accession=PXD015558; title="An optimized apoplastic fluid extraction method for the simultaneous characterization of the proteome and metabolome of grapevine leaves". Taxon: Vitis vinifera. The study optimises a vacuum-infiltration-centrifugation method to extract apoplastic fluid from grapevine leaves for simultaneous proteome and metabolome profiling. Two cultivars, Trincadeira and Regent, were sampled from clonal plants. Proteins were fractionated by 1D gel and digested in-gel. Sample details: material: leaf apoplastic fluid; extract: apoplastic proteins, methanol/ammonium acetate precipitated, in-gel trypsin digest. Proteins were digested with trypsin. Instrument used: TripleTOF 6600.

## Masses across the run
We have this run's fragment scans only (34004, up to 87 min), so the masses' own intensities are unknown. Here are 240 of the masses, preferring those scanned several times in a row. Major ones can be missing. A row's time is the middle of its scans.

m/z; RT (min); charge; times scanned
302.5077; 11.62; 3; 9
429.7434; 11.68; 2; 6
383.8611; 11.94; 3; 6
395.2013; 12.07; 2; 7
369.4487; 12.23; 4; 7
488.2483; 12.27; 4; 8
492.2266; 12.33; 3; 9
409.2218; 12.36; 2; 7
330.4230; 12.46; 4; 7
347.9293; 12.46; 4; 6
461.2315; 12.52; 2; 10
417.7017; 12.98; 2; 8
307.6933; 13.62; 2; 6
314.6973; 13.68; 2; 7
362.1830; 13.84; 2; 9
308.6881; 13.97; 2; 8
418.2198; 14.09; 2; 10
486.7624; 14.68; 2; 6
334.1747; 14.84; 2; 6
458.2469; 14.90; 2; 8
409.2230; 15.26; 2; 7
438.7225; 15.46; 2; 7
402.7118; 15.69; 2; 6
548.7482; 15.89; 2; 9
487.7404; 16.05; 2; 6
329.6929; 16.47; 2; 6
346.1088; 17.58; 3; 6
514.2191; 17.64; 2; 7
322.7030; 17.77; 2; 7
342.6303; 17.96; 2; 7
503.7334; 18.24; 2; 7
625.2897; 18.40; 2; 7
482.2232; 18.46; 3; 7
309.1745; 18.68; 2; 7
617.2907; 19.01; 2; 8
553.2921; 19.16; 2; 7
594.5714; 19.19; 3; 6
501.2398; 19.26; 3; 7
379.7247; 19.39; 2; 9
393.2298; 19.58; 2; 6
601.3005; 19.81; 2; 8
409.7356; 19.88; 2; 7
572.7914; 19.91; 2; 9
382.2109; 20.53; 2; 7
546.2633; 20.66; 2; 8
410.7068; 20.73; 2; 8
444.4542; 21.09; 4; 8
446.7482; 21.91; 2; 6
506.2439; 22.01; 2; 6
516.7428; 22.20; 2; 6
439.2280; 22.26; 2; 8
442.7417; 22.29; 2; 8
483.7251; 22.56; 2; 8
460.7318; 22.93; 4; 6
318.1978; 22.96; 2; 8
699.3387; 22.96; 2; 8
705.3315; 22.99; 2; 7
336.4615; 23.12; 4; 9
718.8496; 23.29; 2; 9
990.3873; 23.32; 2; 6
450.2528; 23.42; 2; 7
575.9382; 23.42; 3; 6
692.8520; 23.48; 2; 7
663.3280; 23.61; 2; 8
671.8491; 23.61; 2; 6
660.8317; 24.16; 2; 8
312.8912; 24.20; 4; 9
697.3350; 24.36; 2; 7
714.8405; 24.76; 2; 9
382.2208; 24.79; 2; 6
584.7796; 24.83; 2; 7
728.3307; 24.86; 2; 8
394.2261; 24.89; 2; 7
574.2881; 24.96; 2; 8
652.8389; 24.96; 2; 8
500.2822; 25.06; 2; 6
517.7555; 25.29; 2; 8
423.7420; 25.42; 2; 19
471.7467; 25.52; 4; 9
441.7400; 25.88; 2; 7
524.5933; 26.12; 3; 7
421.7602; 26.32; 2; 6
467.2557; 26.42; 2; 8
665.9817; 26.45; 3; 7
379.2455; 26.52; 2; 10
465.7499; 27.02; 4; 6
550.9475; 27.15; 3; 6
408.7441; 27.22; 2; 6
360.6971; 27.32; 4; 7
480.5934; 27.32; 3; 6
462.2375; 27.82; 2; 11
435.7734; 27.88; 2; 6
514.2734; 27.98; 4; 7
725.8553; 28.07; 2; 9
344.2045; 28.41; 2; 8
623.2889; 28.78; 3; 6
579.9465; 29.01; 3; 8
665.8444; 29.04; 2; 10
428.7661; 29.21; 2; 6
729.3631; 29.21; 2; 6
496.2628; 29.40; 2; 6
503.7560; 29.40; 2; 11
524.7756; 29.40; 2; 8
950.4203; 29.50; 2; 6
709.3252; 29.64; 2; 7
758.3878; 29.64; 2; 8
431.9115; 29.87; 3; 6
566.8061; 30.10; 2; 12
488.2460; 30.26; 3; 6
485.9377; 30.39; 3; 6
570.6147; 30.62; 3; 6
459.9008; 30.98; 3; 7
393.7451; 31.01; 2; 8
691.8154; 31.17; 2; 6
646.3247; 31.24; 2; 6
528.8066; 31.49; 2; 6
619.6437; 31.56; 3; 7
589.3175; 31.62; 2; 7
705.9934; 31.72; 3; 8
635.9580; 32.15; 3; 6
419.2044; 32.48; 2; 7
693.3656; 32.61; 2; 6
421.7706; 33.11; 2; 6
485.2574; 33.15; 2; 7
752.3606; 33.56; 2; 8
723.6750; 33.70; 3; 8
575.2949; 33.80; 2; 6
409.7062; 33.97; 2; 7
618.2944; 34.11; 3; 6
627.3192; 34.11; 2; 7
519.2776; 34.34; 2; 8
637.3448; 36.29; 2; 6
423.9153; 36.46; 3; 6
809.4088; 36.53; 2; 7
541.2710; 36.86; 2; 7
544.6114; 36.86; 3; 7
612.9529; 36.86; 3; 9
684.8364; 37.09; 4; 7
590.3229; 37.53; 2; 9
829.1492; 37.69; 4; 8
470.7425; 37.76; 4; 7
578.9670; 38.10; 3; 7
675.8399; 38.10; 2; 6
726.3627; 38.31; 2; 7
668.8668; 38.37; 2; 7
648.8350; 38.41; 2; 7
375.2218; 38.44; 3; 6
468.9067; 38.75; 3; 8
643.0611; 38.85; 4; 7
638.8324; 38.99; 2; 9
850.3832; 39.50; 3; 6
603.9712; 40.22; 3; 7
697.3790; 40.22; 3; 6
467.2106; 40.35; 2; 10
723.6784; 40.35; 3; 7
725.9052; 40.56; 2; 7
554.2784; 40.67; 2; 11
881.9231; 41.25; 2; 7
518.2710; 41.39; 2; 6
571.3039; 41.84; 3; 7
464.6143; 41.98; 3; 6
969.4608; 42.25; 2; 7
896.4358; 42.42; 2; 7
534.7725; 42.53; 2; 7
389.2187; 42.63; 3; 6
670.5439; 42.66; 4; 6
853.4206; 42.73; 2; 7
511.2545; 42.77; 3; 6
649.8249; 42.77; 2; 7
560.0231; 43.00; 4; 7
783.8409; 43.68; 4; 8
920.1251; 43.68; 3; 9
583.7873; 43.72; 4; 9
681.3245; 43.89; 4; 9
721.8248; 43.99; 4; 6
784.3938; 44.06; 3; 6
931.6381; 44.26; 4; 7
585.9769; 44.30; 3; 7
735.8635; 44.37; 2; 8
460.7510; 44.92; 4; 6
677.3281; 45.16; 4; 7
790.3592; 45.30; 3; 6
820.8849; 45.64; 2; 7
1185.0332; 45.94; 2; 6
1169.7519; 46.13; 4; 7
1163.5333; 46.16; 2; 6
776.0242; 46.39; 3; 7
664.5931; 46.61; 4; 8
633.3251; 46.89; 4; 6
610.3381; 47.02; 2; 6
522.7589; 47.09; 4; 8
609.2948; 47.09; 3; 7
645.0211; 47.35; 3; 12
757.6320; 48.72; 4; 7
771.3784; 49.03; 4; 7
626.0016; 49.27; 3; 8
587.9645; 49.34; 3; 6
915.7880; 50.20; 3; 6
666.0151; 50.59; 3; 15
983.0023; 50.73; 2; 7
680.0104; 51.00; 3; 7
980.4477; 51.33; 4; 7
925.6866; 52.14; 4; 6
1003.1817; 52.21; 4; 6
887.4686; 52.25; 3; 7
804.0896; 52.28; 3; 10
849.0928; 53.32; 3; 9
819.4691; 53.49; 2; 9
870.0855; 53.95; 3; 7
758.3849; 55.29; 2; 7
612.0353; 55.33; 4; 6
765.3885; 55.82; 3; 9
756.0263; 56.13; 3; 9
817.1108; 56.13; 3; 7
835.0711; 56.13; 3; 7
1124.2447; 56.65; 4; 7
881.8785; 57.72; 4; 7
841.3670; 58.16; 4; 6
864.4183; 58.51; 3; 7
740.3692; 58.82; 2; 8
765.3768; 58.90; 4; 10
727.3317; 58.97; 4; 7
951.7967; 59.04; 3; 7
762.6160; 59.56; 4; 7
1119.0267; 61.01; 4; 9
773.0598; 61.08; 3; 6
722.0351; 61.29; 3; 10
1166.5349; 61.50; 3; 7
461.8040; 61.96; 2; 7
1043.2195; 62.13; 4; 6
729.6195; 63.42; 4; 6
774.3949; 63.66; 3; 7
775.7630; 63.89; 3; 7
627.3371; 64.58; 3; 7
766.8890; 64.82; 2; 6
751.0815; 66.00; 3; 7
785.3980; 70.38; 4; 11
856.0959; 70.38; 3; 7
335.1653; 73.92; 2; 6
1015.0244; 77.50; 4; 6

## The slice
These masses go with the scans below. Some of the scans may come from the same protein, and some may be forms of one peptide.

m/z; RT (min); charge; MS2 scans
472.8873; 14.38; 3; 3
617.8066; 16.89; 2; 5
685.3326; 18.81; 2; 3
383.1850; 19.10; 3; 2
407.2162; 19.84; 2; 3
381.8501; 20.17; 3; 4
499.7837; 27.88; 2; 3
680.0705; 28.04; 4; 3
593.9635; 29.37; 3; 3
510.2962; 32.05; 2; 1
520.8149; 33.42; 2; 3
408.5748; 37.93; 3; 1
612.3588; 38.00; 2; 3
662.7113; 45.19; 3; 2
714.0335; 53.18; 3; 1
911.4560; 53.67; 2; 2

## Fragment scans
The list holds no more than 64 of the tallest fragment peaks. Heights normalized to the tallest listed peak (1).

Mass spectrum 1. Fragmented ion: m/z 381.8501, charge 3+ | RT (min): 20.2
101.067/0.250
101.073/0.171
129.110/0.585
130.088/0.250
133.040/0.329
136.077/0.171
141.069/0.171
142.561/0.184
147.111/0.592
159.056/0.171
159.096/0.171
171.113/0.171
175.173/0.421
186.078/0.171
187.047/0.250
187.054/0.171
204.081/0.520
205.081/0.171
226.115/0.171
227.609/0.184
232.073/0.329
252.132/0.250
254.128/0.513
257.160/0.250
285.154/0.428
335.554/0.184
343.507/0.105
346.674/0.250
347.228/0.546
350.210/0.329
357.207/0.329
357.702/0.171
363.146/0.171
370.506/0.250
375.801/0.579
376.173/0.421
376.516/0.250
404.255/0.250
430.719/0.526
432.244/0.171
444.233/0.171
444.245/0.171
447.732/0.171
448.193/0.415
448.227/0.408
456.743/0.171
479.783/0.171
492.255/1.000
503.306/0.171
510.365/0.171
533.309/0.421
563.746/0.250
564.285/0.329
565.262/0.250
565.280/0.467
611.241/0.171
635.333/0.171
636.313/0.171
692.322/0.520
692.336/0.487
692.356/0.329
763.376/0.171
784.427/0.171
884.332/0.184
Fragment ions:
147.111 → y1+ +K
347.228 → y3+ +SL
533.309 → y4+ +W
784.427 → y6+ +NH
456.743 → y7++ +Q
492.255 → y8++ +A
232.073 → b2+ +C(+57.02)A
611.241 → b5+ +QNH
884.332 → b7+ +WS
130.088 → y1-NH3+
447.732 → y7-H2O++
448.227 → y7-NH3++
133.040 → a1+
204.081 → a2+
376.173 → p-NH3+++
101.073 → imm. Q
205.081 → a2+ iso1
Possible peptides:
#1 C(+57.02)AQNHWSLK (almost certain, 99%)
Source protein: Uncharacterized protein (VIT_00s0357g00060, F6HRG6)

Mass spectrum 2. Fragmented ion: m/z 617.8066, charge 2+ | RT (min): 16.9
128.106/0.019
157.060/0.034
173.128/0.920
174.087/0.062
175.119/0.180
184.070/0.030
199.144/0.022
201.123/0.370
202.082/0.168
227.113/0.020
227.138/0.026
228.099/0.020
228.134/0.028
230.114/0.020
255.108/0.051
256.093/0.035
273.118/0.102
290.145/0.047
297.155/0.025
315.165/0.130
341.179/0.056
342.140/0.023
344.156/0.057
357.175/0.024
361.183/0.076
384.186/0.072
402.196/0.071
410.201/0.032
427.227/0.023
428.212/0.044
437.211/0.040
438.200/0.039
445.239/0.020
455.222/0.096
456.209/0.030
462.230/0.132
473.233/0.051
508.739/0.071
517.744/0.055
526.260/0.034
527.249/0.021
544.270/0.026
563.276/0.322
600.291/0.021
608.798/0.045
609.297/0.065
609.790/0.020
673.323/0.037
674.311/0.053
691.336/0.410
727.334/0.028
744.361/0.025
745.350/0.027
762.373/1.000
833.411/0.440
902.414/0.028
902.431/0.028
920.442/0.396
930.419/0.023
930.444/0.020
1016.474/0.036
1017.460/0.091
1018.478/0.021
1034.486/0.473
Fragment ions: no ion series assigned
Possible peptides: unidentified

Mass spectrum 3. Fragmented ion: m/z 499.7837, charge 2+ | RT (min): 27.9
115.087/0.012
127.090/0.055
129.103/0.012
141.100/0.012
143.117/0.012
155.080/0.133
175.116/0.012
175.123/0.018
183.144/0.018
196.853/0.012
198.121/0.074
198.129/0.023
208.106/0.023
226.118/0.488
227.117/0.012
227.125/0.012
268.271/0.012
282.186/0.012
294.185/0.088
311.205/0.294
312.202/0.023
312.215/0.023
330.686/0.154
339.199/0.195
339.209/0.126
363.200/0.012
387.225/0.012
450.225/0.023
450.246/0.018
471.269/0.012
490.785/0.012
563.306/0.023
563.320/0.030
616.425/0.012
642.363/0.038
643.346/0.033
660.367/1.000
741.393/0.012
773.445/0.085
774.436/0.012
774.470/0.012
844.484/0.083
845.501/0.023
Fragment ions:
175.116 → y1+ +R
363.200 → y3+ +TS
450.225 → y4+ +S
563.320 → y5+ +L
660.367 → y6+ +P
330.686 → y6++
773.445 → y7+ +L
387.225 → y7++
844.484 → y8+ +A
471.269 → y9++ +P
155.080 → b2+ +GP
226.118 → b3+ +A
339.199 → b4+ +L
642.363 → y6-H2O+
643.346 → y6-NH3+
208.106 → b3-H2O+
127.090 → a2+
198.121 → a3+
311.205 → a4+
490.785 → p-H2O++
227.117 → b3+ iso1
227.125 → b3+ iso1
312.215 → a4+ iso1
774.436 → y7+ iso1
845.501 → y8+ iso1
Possible peptides:
#1 GPALPLSTSR (almost certain, 99%)
Source protein: Fibronectin type III-like domain-containing protein (VitviT2T_006090, A0ABY9BUV2)

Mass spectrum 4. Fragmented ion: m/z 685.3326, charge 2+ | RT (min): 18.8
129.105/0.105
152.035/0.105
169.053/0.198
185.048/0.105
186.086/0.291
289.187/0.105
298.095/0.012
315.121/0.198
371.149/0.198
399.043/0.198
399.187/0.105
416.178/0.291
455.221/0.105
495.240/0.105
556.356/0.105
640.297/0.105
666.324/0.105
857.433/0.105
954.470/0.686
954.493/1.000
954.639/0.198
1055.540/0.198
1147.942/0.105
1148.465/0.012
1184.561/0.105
Fragment ions:
289.187 → y3+ +AAK
556.356 → y6+ +PAV
857.433 → y9+ +GED
954.493 → y10+ +P
1055.540 → y11+ +T
1184.561 → y12+ +E
186.086 → b2+ +GQ
315.121 → b3+ +E
416.178 → b4+ +T
129.105 → y1-H2O+
298.095 → b3-NH3+
Possible peptides:
#1 GQETPGEDPAVAAK (highly likely, 90%)
Source protein: Fibronectin type III-like domain-containing protein (VitviT2T_006090, A0ABY9BUV2)

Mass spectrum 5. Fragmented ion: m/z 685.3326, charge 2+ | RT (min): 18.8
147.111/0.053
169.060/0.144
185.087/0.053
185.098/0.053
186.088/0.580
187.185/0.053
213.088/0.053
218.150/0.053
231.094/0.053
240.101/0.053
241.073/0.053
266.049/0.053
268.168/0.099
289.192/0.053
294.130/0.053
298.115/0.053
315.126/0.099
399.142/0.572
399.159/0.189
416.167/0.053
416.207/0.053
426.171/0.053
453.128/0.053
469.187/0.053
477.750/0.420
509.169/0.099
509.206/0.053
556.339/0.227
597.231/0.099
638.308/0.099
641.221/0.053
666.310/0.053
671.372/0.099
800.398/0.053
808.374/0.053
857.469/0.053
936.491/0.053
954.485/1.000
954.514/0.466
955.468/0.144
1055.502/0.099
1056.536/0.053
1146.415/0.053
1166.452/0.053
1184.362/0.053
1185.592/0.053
Same precursor as scan 4 and at about the same time. Recurring here: scan 4's b2+, b3+, b4+, y3+ and y10+.
Fragment ions:
147.111 → y1+ +K
218.150 → y2+ +A
289.192 → y3+ +A
556.339 → y6+ +PAV
671.372 → y7+ +D
800.398 → y8+ +E
857.469 → y9+ +G
954.485 → y10+ +P
477.750 → y10++
1055.502 → y11+ +T
186.088 → b2+ +GQ
315.126 → b3+ +E
416.167 → b4+ +T
936.491 → y10-H2O+
169.060 → b2-NH3+
298.115 → b3-NH3+
399.159 → b4-NH3+
213.088 → internal DP
231.094 → internal ET
268.168 → internal PAV
Possible peptides:
#1 GQETPGEDPAVAAK (almost certain, 99%)
Source protein: Fibronectin type III-like domain-containing protein (VitviT2T_006090, A0ABY9BUV2)

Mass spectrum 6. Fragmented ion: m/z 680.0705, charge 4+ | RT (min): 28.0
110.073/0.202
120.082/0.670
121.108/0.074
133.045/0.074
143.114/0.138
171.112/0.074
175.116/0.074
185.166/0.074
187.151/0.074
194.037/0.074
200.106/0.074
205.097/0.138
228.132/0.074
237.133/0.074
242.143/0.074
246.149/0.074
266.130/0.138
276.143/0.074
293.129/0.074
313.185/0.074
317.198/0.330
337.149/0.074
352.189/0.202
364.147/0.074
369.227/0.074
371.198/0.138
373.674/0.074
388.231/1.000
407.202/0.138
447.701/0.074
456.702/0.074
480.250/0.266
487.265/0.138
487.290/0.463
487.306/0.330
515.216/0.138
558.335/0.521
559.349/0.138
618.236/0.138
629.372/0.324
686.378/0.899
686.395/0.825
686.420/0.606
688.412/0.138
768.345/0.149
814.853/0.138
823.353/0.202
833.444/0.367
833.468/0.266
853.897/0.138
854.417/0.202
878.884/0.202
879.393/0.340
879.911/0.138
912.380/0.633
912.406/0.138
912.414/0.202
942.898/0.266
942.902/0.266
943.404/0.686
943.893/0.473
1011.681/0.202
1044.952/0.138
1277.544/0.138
Fragment ions:
175.116 → y1+ +R
246.149 → y2+ +A
317.198 → y3+ +A
388.231 → y4+ +A
487.306 → y5+ +V
558.335 → y6+ +A
629.372 → y7+ +A
686.395 → y8+ +G
833.468 → y9+ +F
853.897 → y16++
352.189 → b3+ +TIH
480.250 → b4+ +Q
276.143 → b5++ +A
768.345 → b7+ +GC(+57.02)
912.406 → b9+ +SG
456.702 → b9++
814.853 → b15++
878.884 → b16++ +Q
942.902 → b17++ +Q
1044.952 → b19++ +FG
371.198 → y4-NH3+
447.701 → b9-H2O++
187.151 → a2+
143.114 → internal VA-CO
171.112 → internal VA
200.106 → internal QA
205.097 → internal FG
228.132 → internal GVA
313.185 → internal AAVA
515.216 → internal RDDQ
110.073 → imm. H
120.082 → imm. F
133.045 → imm. C(cam)
879.393 → b16++ iso1
Possible peptides:
#1 TIHQAGC(+57.02)SGVAC(+57.02)RDDQQFGAAVAAAR (almost certain, 99%)
Source protein: Fibronectin type III-like domain-containing protein (VitviT2T_006090, A0ABY9BUV2)

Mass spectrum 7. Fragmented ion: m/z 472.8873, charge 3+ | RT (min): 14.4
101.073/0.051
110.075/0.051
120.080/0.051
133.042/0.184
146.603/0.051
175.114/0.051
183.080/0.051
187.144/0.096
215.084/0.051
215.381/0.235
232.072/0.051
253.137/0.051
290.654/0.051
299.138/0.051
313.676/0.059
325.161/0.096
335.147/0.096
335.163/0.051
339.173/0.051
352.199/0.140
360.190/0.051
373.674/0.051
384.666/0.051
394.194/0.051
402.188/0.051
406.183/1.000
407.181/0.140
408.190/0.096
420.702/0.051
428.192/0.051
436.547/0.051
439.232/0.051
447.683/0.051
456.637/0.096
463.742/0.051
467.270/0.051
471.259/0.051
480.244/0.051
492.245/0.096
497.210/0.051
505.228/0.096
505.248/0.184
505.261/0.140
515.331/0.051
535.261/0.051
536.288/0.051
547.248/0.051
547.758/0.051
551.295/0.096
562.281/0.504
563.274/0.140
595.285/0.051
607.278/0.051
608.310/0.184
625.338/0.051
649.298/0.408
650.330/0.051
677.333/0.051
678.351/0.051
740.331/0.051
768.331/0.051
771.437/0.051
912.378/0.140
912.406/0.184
Compared with scan 6, the neutral mass is about 1300.61 Da lighter. Shared peaks include scan 6's b4+, b7+, b9+ and y1+.
Fragment ions:
175.114 → y1+ +R
335.147 → y2+ +C(+57.02)
406.183 → y3+ +A
505.261 → y4+ +V
253.137 → y4++
562.281 → y5+ +G
649.298 → y6+ +S
325.161 → y6++
352.199 → b3+ +TIH
480.244 → b4+ +Q
551.295 → b5+ +A
608.310 → b6+ +G
768.331 → b7+ +C(+57.02)
384.666 → b7++
428.192 → b8++ +S
912.406 → b9+ +G
447.683 → b9-H2O++
187.144 → a2+
232.072 → internal AC(+57.02)
101.073 → imm. Q
133.042 → imm. C(cam)
407.181 → y3+ iso1
Possible peptides:
#1 TIHQAGC(+57.02)SGVAC(+57.02)R (almost certain, 99%)
Source protein: Fibronectin type III-like domain-containing protein (VitviT2T_006090, A0ABY9BUV2)

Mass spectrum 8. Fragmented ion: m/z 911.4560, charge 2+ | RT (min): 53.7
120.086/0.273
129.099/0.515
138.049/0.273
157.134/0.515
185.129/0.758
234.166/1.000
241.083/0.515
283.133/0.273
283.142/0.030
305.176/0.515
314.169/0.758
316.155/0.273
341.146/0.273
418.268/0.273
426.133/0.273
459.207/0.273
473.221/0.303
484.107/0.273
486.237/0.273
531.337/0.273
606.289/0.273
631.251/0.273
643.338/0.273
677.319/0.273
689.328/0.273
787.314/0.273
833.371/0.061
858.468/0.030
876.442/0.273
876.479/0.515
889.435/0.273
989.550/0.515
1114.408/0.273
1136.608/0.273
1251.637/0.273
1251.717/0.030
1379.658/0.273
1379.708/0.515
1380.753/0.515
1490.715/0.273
Fragment ions:
305.176 → y3+ +ASK
418.268 → y4+ +L
531.337 → y5+ +I
876.479 → y8+ +ETD
989.550 → y9+ +I
1136.608 → y10+ +F
1251.637 → y11+ +D
1379.708 → y13+ +GA
185.129 → b2+ +AI
314.169 → b3+ +E
833.371 → b8+
129.099 → y1-H2O+
858.468 → y8-H2O+
1490.715 → y14-H2O+
157.134 → a2+
459.207 → internal IETD
Possible peptides:
#1 AIEEGADFIETDILASK (almost certain, 99%)
Source protein: glycerophosphodiester phosphodiesterase (VitviT2T_026281, A0ABY9DNB0)

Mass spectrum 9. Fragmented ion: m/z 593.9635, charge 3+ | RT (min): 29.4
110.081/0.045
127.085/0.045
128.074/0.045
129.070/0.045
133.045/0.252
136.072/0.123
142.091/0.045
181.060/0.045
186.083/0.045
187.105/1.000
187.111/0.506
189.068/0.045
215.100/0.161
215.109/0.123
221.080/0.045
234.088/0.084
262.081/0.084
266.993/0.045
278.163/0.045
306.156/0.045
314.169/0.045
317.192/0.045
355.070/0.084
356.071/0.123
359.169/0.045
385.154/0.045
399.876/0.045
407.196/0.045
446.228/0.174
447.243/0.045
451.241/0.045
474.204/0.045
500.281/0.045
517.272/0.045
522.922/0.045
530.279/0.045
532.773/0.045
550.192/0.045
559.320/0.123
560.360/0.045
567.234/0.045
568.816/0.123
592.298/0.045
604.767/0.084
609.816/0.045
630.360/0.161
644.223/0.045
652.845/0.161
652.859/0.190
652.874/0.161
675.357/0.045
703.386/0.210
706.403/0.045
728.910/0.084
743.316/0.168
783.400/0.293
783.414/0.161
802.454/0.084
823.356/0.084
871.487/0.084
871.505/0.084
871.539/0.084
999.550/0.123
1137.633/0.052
Fragment ions:
317.192 → y3+ +AAR
446.228 → y4+ +E
559.320 → y5+ +L
630.360 → y6+ +A
871.505 → y8+ +QL
999.550 → y9+ +Q
500.281 → y9++
568.816 → y10++ +H
652.859 → y12++ +PA
703.386 → y13++ +T
783.400 → y14++ +C(+57.02)
215.100 → b2+ +DV
215.109 → y4-NH3++
187.105 → a2+
234.088 → internal C(+57.02)T-CO
262.081 → internal C(+57.02)T
306.156 → internal PAH
314.169 → internal ALE
675.357 → internal PAHQQL
133.045 → imm. C(cam)
Possible peptides:
#1 DVC(+57.02)TPAHQQLALEAAR (almost certain, 99%)
Source protein: Fibronectin type III-like domain-containing protein (VitviT2T_006090, A0ABY9BUV2)

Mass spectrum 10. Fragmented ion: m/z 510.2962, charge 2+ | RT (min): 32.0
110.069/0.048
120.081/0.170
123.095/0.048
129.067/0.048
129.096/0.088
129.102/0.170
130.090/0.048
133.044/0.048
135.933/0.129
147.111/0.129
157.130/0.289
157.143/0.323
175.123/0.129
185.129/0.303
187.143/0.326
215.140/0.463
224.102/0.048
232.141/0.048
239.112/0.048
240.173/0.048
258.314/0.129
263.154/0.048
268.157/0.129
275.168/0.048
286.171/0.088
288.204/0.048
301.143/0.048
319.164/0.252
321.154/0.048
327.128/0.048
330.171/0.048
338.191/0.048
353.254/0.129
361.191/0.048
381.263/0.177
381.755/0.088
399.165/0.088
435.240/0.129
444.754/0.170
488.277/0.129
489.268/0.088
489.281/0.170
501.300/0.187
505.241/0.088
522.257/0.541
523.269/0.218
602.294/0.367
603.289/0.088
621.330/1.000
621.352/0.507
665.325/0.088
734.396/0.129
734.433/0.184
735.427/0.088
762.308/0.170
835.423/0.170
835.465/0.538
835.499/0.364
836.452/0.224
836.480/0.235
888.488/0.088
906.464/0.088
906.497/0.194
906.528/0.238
Fragment ions:
175.123 → y1+ +R
338.191 → y2+ +Y
435.240 → y3+ +P
522.257 → y4+ +S
621.330 → y5+ +V
734.433 → y6+ +L
835.465 → y7+ +T
906.497 → y8+ +A
185.129 → b2+ +IA
286.171 → b3+ +T
321.154 → y2-NH3+
505.241 → y4-NH3+
888.488 → y8-H2O+
444.754 → y8-H2O++
268.157 → b3-H2O+
381.263 → b4-H2O+
157.130 → a2+
501.300 → p-H2O++
523.269 → y4+ iso1
735.427 → y6+ iso1
836.480 → y7+ iso1
Possible peptides:
#1 IATLVSPYR (almost certain, 98%)
Source protein: glycerophosphodiester phosphodiesterase (VitviT2T_026281, A0ABY9DNB0)

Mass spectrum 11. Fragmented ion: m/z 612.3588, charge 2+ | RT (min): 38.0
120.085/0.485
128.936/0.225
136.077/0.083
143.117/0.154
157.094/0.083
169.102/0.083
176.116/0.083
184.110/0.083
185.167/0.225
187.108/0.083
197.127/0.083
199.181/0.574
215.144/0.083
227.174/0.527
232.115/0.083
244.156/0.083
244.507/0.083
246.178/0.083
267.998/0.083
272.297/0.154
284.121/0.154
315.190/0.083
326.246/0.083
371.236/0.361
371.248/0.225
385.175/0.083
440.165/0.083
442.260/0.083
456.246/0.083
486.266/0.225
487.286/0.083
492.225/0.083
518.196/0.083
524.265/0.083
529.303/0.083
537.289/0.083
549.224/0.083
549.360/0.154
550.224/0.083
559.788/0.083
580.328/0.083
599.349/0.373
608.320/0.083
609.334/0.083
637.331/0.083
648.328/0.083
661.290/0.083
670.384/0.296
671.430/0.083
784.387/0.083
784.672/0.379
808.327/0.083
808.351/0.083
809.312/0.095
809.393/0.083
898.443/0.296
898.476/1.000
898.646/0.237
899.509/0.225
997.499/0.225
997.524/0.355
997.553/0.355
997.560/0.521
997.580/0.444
Fragment ions:
371.236 → y3+ +VPR
486.266 → y4+ +D
599.349 → y5+ +I
670.384 → y6+ +A
898.476 → y8+ +NN
997.553 → y9+ +V
227.174 → b2+ +LL
326.246 → b3+ +V
537.289 → b5-NH3+
608.320 → b6-NH3+
199.181 → a2+
Possible peptides:
#1 LLVNNAIDVPR (almost certain, 99%)
Source protein: Fibronectin type III-like domain-containing protein (VitviT2T_006090, A0ABY9BUV2)

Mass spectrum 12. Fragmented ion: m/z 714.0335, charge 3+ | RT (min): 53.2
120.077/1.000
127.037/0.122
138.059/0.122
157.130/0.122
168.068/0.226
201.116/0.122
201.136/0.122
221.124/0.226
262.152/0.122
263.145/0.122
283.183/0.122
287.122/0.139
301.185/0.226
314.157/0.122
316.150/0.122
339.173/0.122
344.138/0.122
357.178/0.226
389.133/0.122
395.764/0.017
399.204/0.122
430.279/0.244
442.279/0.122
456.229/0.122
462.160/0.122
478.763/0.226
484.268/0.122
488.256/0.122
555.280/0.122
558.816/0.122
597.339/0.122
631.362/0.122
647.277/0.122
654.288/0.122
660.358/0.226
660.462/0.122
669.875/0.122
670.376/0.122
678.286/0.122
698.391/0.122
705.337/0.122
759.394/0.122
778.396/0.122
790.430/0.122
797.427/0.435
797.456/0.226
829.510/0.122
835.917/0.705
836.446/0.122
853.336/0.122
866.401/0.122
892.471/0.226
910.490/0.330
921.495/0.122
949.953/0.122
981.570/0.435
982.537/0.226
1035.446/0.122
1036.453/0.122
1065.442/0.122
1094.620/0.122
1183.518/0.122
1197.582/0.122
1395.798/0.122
Fragment ions:
430.279 → y4+
660.358 → y6+ +TE
797.427 → y7+ +H
399.204 → y7++
910.490 → y8+ +I
981.570 → y9+ +A
1094.620 → y10+ +L
669.875 → y12++ +PF
1395.798 → y13+ +G
698.391 → y13++
778.396 → y14++ +C(+57.02)
835.917 → y15++ +D
892.471 → y16++ +L
949.953 → y17++ +D
357.178 → b4+
339.173 → b4-H2O+
344.138 → internal DLD
670.376 → y12++ iso1
Possible peptides:
#1 AGLDLDC(+57.02)GPFLAIHTEAAIR (almost certain, 99%)
Source protein: Fibronectin type III-like domain-containing protein (VitviT2T_006090, A0ABY9BUV2)

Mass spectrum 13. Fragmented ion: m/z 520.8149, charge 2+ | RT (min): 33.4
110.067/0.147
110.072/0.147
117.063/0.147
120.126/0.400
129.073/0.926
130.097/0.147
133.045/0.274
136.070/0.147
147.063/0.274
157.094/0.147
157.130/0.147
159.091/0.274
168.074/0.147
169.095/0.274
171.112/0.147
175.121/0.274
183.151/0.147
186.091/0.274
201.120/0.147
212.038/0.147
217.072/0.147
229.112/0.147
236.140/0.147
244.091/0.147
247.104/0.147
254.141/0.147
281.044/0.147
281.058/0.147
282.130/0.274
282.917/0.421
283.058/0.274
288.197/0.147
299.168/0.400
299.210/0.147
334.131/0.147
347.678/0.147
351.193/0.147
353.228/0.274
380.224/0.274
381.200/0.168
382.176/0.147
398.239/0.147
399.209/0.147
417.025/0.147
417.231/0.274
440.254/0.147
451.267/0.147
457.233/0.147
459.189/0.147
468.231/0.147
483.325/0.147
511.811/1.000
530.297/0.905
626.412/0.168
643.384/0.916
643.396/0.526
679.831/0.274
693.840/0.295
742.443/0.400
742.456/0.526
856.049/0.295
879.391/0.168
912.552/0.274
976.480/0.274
Fragment ions:
175.121 → y1+ +R
417.231 → y3+ +QN
530.297 → y4+ +L
643.384 → y5+ +L
742.456 → y6+ +V
912.552 → y8+ +GI
186.091 → b2+ +QG
299.168 → b3+ +I
398.239 → b4+ +V
399.209 → y3-H2O+
168.074 → b2-H2O+
380.224 → b4-H2O+
381.200 → b4-NH3+
511.811 → p-H2O++
Possible peptides:
#1 QGIVLLQNR (almost certain, 99%)
Source protein: a variant or close relative of Fibronectin type III-like domain-containing protein (VitviT2T_006090, A0ABY9BUV2)

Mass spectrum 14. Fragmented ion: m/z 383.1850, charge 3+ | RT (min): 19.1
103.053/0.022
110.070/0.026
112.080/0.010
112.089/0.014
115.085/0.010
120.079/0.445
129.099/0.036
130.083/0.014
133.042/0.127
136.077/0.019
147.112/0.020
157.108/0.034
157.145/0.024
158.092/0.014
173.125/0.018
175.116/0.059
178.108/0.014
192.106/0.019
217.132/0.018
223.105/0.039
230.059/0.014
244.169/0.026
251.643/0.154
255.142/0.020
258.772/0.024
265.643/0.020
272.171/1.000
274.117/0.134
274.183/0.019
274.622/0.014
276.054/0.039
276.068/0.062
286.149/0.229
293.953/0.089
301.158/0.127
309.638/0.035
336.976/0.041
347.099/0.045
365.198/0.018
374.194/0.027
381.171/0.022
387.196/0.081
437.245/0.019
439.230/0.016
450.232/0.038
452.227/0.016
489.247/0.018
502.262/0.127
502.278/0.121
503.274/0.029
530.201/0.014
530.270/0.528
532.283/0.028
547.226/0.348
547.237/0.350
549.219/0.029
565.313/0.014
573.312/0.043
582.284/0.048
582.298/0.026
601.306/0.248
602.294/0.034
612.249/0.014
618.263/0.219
Fragment ions:
175.116 → y1+ +R
272.171 → y2+ +P
387.196 → y3+ +D
547.226 → y4+ +C(+57.02)
274.117 → y4++
618.263 → y5+ +A
309.638 → y5++
286.149 → b2+ +RE
192.106 → b3++ +P
530.270 → b4+ +F
265.643 → b4++
601.306 → b5+ +A
301.158 → b5++
381.171 → b6++ +C(+57.02)
157.108 → y1-H2O+
158.092 → y1-NH3+
255.142 → y2-NH3+
530.201 → y4-NH3+
502.278 → a4+
573.312 → a5+
276.068 → internal C(+57.02)D
347.099 → internal AC(+57.02)D
112.089 → imm. R-NH3
120.079 → imm. F
133.042 → imm. C(cam)
274.622 → y4++ iso1
503.274 → a4+ iso1
Possible peptides:
#1 REPFAC(+57.02)DPR (almost certain, 99%)
Source protein: Fibronectin type III-like domain-containing protein (VitviT2T_006090, A0ABY9BUV2)

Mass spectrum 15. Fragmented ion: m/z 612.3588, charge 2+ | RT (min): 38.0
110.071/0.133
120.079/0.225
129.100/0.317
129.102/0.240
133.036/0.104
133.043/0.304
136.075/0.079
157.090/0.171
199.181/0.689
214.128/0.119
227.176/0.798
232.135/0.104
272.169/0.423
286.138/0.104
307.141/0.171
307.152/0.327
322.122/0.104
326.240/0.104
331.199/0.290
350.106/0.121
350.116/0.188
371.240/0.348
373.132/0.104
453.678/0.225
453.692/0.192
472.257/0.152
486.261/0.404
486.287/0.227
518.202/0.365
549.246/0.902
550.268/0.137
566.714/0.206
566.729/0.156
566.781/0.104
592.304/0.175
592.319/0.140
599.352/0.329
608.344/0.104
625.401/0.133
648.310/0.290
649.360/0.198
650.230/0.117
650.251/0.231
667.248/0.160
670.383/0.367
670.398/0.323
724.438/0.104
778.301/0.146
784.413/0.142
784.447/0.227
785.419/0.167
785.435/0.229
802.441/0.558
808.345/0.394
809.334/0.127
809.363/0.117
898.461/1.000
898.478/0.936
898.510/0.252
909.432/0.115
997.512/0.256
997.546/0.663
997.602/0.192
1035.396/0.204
The same precursor as scan 11 and at about the same time. Recurring here: scan 11's b2+, b3+, y3+, y4+, y5+, y6+, y8+ and y9+.
Fragment ions:
272.169 → y2+ +PR
371.240 → y3+ +V
486.261 → y4+ +D
599.352 → y5+ +I
670.383 → y6+ +A
784.447 → y7+ +N
898.478 → y8+ +N
997.546 → y9+ +V
227.176 → b2+ +LL
326.240 → b3+ +V
608.344 → b6-NH3+
199.181 → a2+
Possible peptides:
#1 LLVNNAIDVPR (almost certain, 99%)
Source protein: Fibronectin type III-like domain-containing protein (VitviT2T_006090, A0ABY9BUV2)

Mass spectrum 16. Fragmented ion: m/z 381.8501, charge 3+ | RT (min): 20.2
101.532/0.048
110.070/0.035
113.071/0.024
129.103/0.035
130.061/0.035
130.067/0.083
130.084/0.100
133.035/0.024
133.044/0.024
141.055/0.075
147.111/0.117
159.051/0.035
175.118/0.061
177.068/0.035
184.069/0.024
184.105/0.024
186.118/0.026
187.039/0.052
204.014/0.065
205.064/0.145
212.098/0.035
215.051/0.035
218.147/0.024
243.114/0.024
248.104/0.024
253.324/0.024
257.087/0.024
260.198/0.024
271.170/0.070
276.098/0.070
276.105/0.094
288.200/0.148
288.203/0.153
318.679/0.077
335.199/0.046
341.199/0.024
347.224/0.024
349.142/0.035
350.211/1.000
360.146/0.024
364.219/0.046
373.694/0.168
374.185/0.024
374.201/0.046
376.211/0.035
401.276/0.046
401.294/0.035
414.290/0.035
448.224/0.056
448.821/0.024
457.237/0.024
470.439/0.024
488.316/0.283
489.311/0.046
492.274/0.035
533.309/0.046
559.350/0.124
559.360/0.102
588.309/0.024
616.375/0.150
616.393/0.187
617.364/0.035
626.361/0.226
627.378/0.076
Same precursor as scan 1 and at about the same time. Recurring here: scan 1's y1+, y3+ and y4+.
Fragment ions:
147.111 → y1+ +K
260.198 → y2+ +L
347.224 → y3+ +S
533.309 → y4+ +W
492.274 → y8++
360.146 → b3+ +C(+57.02)AQ
129.103 → y1-H2O+
130.084 → y1-NH3+
448.224 → y7-NH3++
133.044 → a1+
110.070 → imm. H
Possible peptides:
#1 C(+57.02)AQNHWSLK (highly likely, 90%)
Source protein: Uncharacterized protein (VIT_00s0357g00060, F6HRG6)
Probable second peptide in the scan: M(+15.99)GASLLR/2 at m/z 382.21, with y1+ 175.118, b2+ 205.064, b3+ 276.105, y2+ 288.203, y3+ 401.294, y4+ 488.316, y5+ 559.360, y6+ 616.375

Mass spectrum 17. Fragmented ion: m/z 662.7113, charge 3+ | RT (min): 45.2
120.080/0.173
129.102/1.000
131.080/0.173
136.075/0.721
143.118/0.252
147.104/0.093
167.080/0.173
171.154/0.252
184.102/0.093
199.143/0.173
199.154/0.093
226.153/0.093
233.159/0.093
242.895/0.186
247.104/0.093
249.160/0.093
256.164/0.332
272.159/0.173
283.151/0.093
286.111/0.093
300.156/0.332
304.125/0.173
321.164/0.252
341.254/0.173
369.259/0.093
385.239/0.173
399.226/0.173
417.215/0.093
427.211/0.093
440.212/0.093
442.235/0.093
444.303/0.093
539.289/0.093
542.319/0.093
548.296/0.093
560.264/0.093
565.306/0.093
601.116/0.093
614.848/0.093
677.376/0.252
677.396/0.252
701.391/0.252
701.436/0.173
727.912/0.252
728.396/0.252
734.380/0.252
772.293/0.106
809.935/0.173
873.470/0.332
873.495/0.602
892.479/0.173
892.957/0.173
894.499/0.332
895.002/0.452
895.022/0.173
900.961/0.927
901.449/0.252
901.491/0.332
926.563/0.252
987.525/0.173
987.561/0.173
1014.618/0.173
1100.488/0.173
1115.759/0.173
Fragment ions:
417.215 → y3+ +NQR
677.376 → y5+ +FI
873.495 → y7+ +PV
987.525 → y8+ +N
614.848 → y10++ +IK
727.912 → y12++ +PE
894.499 → y15++ +GIY
199.143 → b2+ +VV
256.164 → b3+ +G
369.259 → b4+ +I
548.296 → b10-H2O++
171.154 → a2+
341.254 → a4+
120.080 → imm. F
136.075 → imm. Y
895.002 → y15++ iso1
Possible peptides:
#1 VVGIYPEIKNPVFINQR (almost certain, 99%)
Source protein: glycerophosphodiester phosphodiesterase (VitviT2T_026281, A0ABY9DNB0)

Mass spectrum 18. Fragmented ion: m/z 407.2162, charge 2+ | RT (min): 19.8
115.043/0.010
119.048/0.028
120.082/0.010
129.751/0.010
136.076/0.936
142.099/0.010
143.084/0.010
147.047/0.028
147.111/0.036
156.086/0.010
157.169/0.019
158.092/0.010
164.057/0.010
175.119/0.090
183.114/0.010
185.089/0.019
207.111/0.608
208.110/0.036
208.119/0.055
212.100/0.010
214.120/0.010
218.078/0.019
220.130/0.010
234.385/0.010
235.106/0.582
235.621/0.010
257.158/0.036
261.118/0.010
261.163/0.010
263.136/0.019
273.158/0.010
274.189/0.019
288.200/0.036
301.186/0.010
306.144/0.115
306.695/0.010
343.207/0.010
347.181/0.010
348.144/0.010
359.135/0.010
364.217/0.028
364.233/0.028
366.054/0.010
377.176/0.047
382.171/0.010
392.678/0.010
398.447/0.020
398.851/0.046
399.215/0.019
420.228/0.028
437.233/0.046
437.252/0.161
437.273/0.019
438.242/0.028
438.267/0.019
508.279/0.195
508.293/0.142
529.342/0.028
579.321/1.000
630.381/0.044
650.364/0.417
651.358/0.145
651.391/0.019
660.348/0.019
Fragment ions:
175.119 → y1+ +R
274.189 → y2+ +V
437.252 → y3+ +Y
508.293 → y4+ +A
579.321 → y5+ +A
650.364 → y6+ +A
235.106 → b2+ +YA
306.144 → b3+ +A
377.176 → b4+ +A
158.092 → y1-NH3+
257.158 → y2-NH3+
420.228 → y3-NH3+
207.111 → a2+
143.084 → internal AA
214.120 → internal AAA
263.136 → internal YV
136.076 → imm. Y
208.110 → a2+ iso1
651.358 → y6+ iso1
Possible peptides:
#1 YAAAYVR (almost certain, 99%)
Source protein: Fibronectin type III-like domain-containing protein (VitviT2T_006090, A0ABY9BUV2)

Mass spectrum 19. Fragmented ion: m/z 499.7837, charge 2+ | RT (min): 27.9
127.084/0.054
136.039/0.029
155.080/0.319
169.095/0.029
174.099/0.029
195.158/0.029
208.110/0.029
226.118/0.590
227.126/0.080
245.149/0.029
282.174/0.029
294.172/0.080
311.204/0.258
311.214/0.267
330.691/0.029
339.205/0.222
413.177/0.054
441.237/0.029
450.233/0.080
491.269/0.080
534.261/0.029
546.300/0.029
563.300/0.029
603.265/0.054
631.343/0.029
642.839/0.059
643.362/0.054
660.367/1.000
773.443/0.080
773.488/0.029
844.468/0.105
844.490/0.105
Same precursor as scan 3 and at about the same time. Recurring here: that scan's b2+, b3+, b4+, y4+, y6+, y6++, y7+ and y8+.
Fragment ions:
450.233 → y4+
563.300 → y5+ +L
660.367 → y6+ +P
330.691 → y6++
773.443 → y7+ +L
844.490 → y8+ +A
155.080 → b2+ +GP
226.118 → b3+ +A
339.205 → b4+ +L
546.300 → y5-NH3+
643.362 → y6-NH3+
208.110 → b3-H2O+
127.084 → a2+
311.204 → a4+
491.269 → p-NH3++
169.095 → internal PA
227.126 → b3+ iso1
Possible peptides:
#1 GPALPLSTSR (almost certain, 99%)
Source protein: Fibronectin type III-like domain-containing protein (VitviT2T_006090, A0ABY9BUV2)

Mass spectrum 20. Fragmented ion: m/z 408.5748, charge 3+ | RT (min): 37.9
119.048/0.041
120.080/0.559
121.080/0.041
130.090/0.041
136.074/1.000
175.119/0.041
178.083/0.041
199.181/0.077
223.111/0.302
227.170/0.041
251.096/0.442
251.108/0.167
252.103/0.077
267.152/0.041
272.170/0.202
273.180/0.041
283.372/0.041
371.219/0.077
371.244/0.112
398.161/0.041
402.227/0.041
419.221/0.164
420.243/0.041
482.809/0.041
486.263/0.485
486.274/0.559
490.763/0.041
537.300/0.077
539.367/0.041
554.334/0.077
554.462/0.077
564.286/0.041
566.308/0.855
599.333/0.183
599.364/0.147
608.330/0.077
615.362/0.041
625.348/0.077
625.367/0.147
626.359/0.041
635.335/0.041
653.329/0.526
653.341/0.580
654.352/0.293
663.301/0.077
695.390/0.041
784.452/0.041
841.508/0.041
Same neutral mass as scan 11, at another charge and at about the same time. Shared peaks include scan 11's b2+, y3+, y4+ and y5+.
Fragment ions:
175.119 → y1+ +R
272.170 → y2+ +P
371.244 → y3+ +V
486.263 → y4+ +D
599.364 → y5+ +I
784.452 → y7+ +NA
227.170 → b2+ +LL
554.334 → b5+ +VNN
625.367 → b6+ +A
653.341 → y6-NH3+
490.763 → y9-NH3++
537.300 → b5-NH3+
608.330 → b6-NH3+
199.181 → a2+
654.352 → y6-NH3+ iso1
Possible peptides:
#1 LLVNNAIDVPR (almost certain, 99%)
Source protein: Fibronectin type III-like domain-containing protein (VitviT2T_006090, A0ABY9BUV2)

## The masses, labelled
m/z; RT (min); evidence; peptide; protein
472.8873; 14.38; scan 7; TIHQAGC(+57.02)SGVAC(+57.02)R; Fibronectin type III-like domain-containing protein (A0ABY9BUV2)
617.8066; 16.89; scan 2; unassigned; -
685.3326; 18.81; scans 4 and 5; GQETPGEDPAVAAK; Fibronectin type III-like domain-containing protein (A0ABY9BUV2)
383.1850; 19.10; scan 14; REPFAC(+57.02)DPR; Fibronectin type III-like domain-containing protein (A0ABY9BUV2)
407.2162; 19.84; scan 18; YAAAYVR; Fibronectin type III-like domain-containing protein (A0ABY9BUV2)
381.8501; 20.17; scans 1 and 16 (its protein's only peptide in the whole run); C(+57.02)AQNHWSLK; Uncharacterized protein (F6HRG6) (rests on one peptide)
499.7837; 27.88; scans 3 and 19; GPALPLSTSR; Fibronectin type III-like domain-containing protein (A0ABY9BUV2)
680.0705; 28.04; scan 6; TIHQAGC(+57.02)SGVAC(+57.02)RDDQQFGAAVAAAR; Fibronectin type III-like domain-containing protein (A0ABY9BUV2)
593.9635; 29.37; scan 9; DVC(+57.02)TPAHQQLALEAAR; Fibronectin type III-like domain-containing protein (A0ABY9BUV2)
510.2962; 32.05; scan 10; IATLVSPYR; glycerophosphodiester phosphodiesterase (A0ABY9DNB0)
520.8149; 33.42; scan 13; QGIVLLQNR; a variant or close relative of Fibronectin type III-like domain-containing protein (A0ABY9BUV2)
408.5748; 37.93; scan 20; LLVNNAIDVPR; Fibronectin type III-like domain-containing protein (A0ABY9BUV2)
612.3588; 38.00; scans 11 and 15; LLVNNAIDVPR; Fibronectin type III-like domain-containing protein (A0ABY9BUV2)
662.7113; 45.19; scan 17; VVGIYPEIKNPVFINQR; glycerophosphodiester phosphodiesterase (A0ABY9DNB0)
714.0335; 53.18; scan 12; AGLDLDC(+57.02)GPFLAIHTEAAIR; Fibronectin type III-like domain-containing protein (A0ABY9BUV2)
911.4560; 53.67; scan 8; AIEEGADFIETDILASK; glycerophosphodiester phosphodiesterase (A0ABY9DNB0)

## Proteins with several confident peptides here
- Scans 3, 4, 5, 6, 7, 9, 11, 12, 13, 14, 15, 18, 19 and 20: 10 peptides of Fibronectin type III-like domain-containing protein (VitviT2T_006090, A0ABY9BUV2) or of its close relatives.
- Scans 8, 10 and 17: 3 peptides of glycerophosphodiester phosphodiesterase (VitviT2T_026281, A0ABY9DNB0). These scans cover residues 66-82, 171-187 and 385-393 of its 395 residues.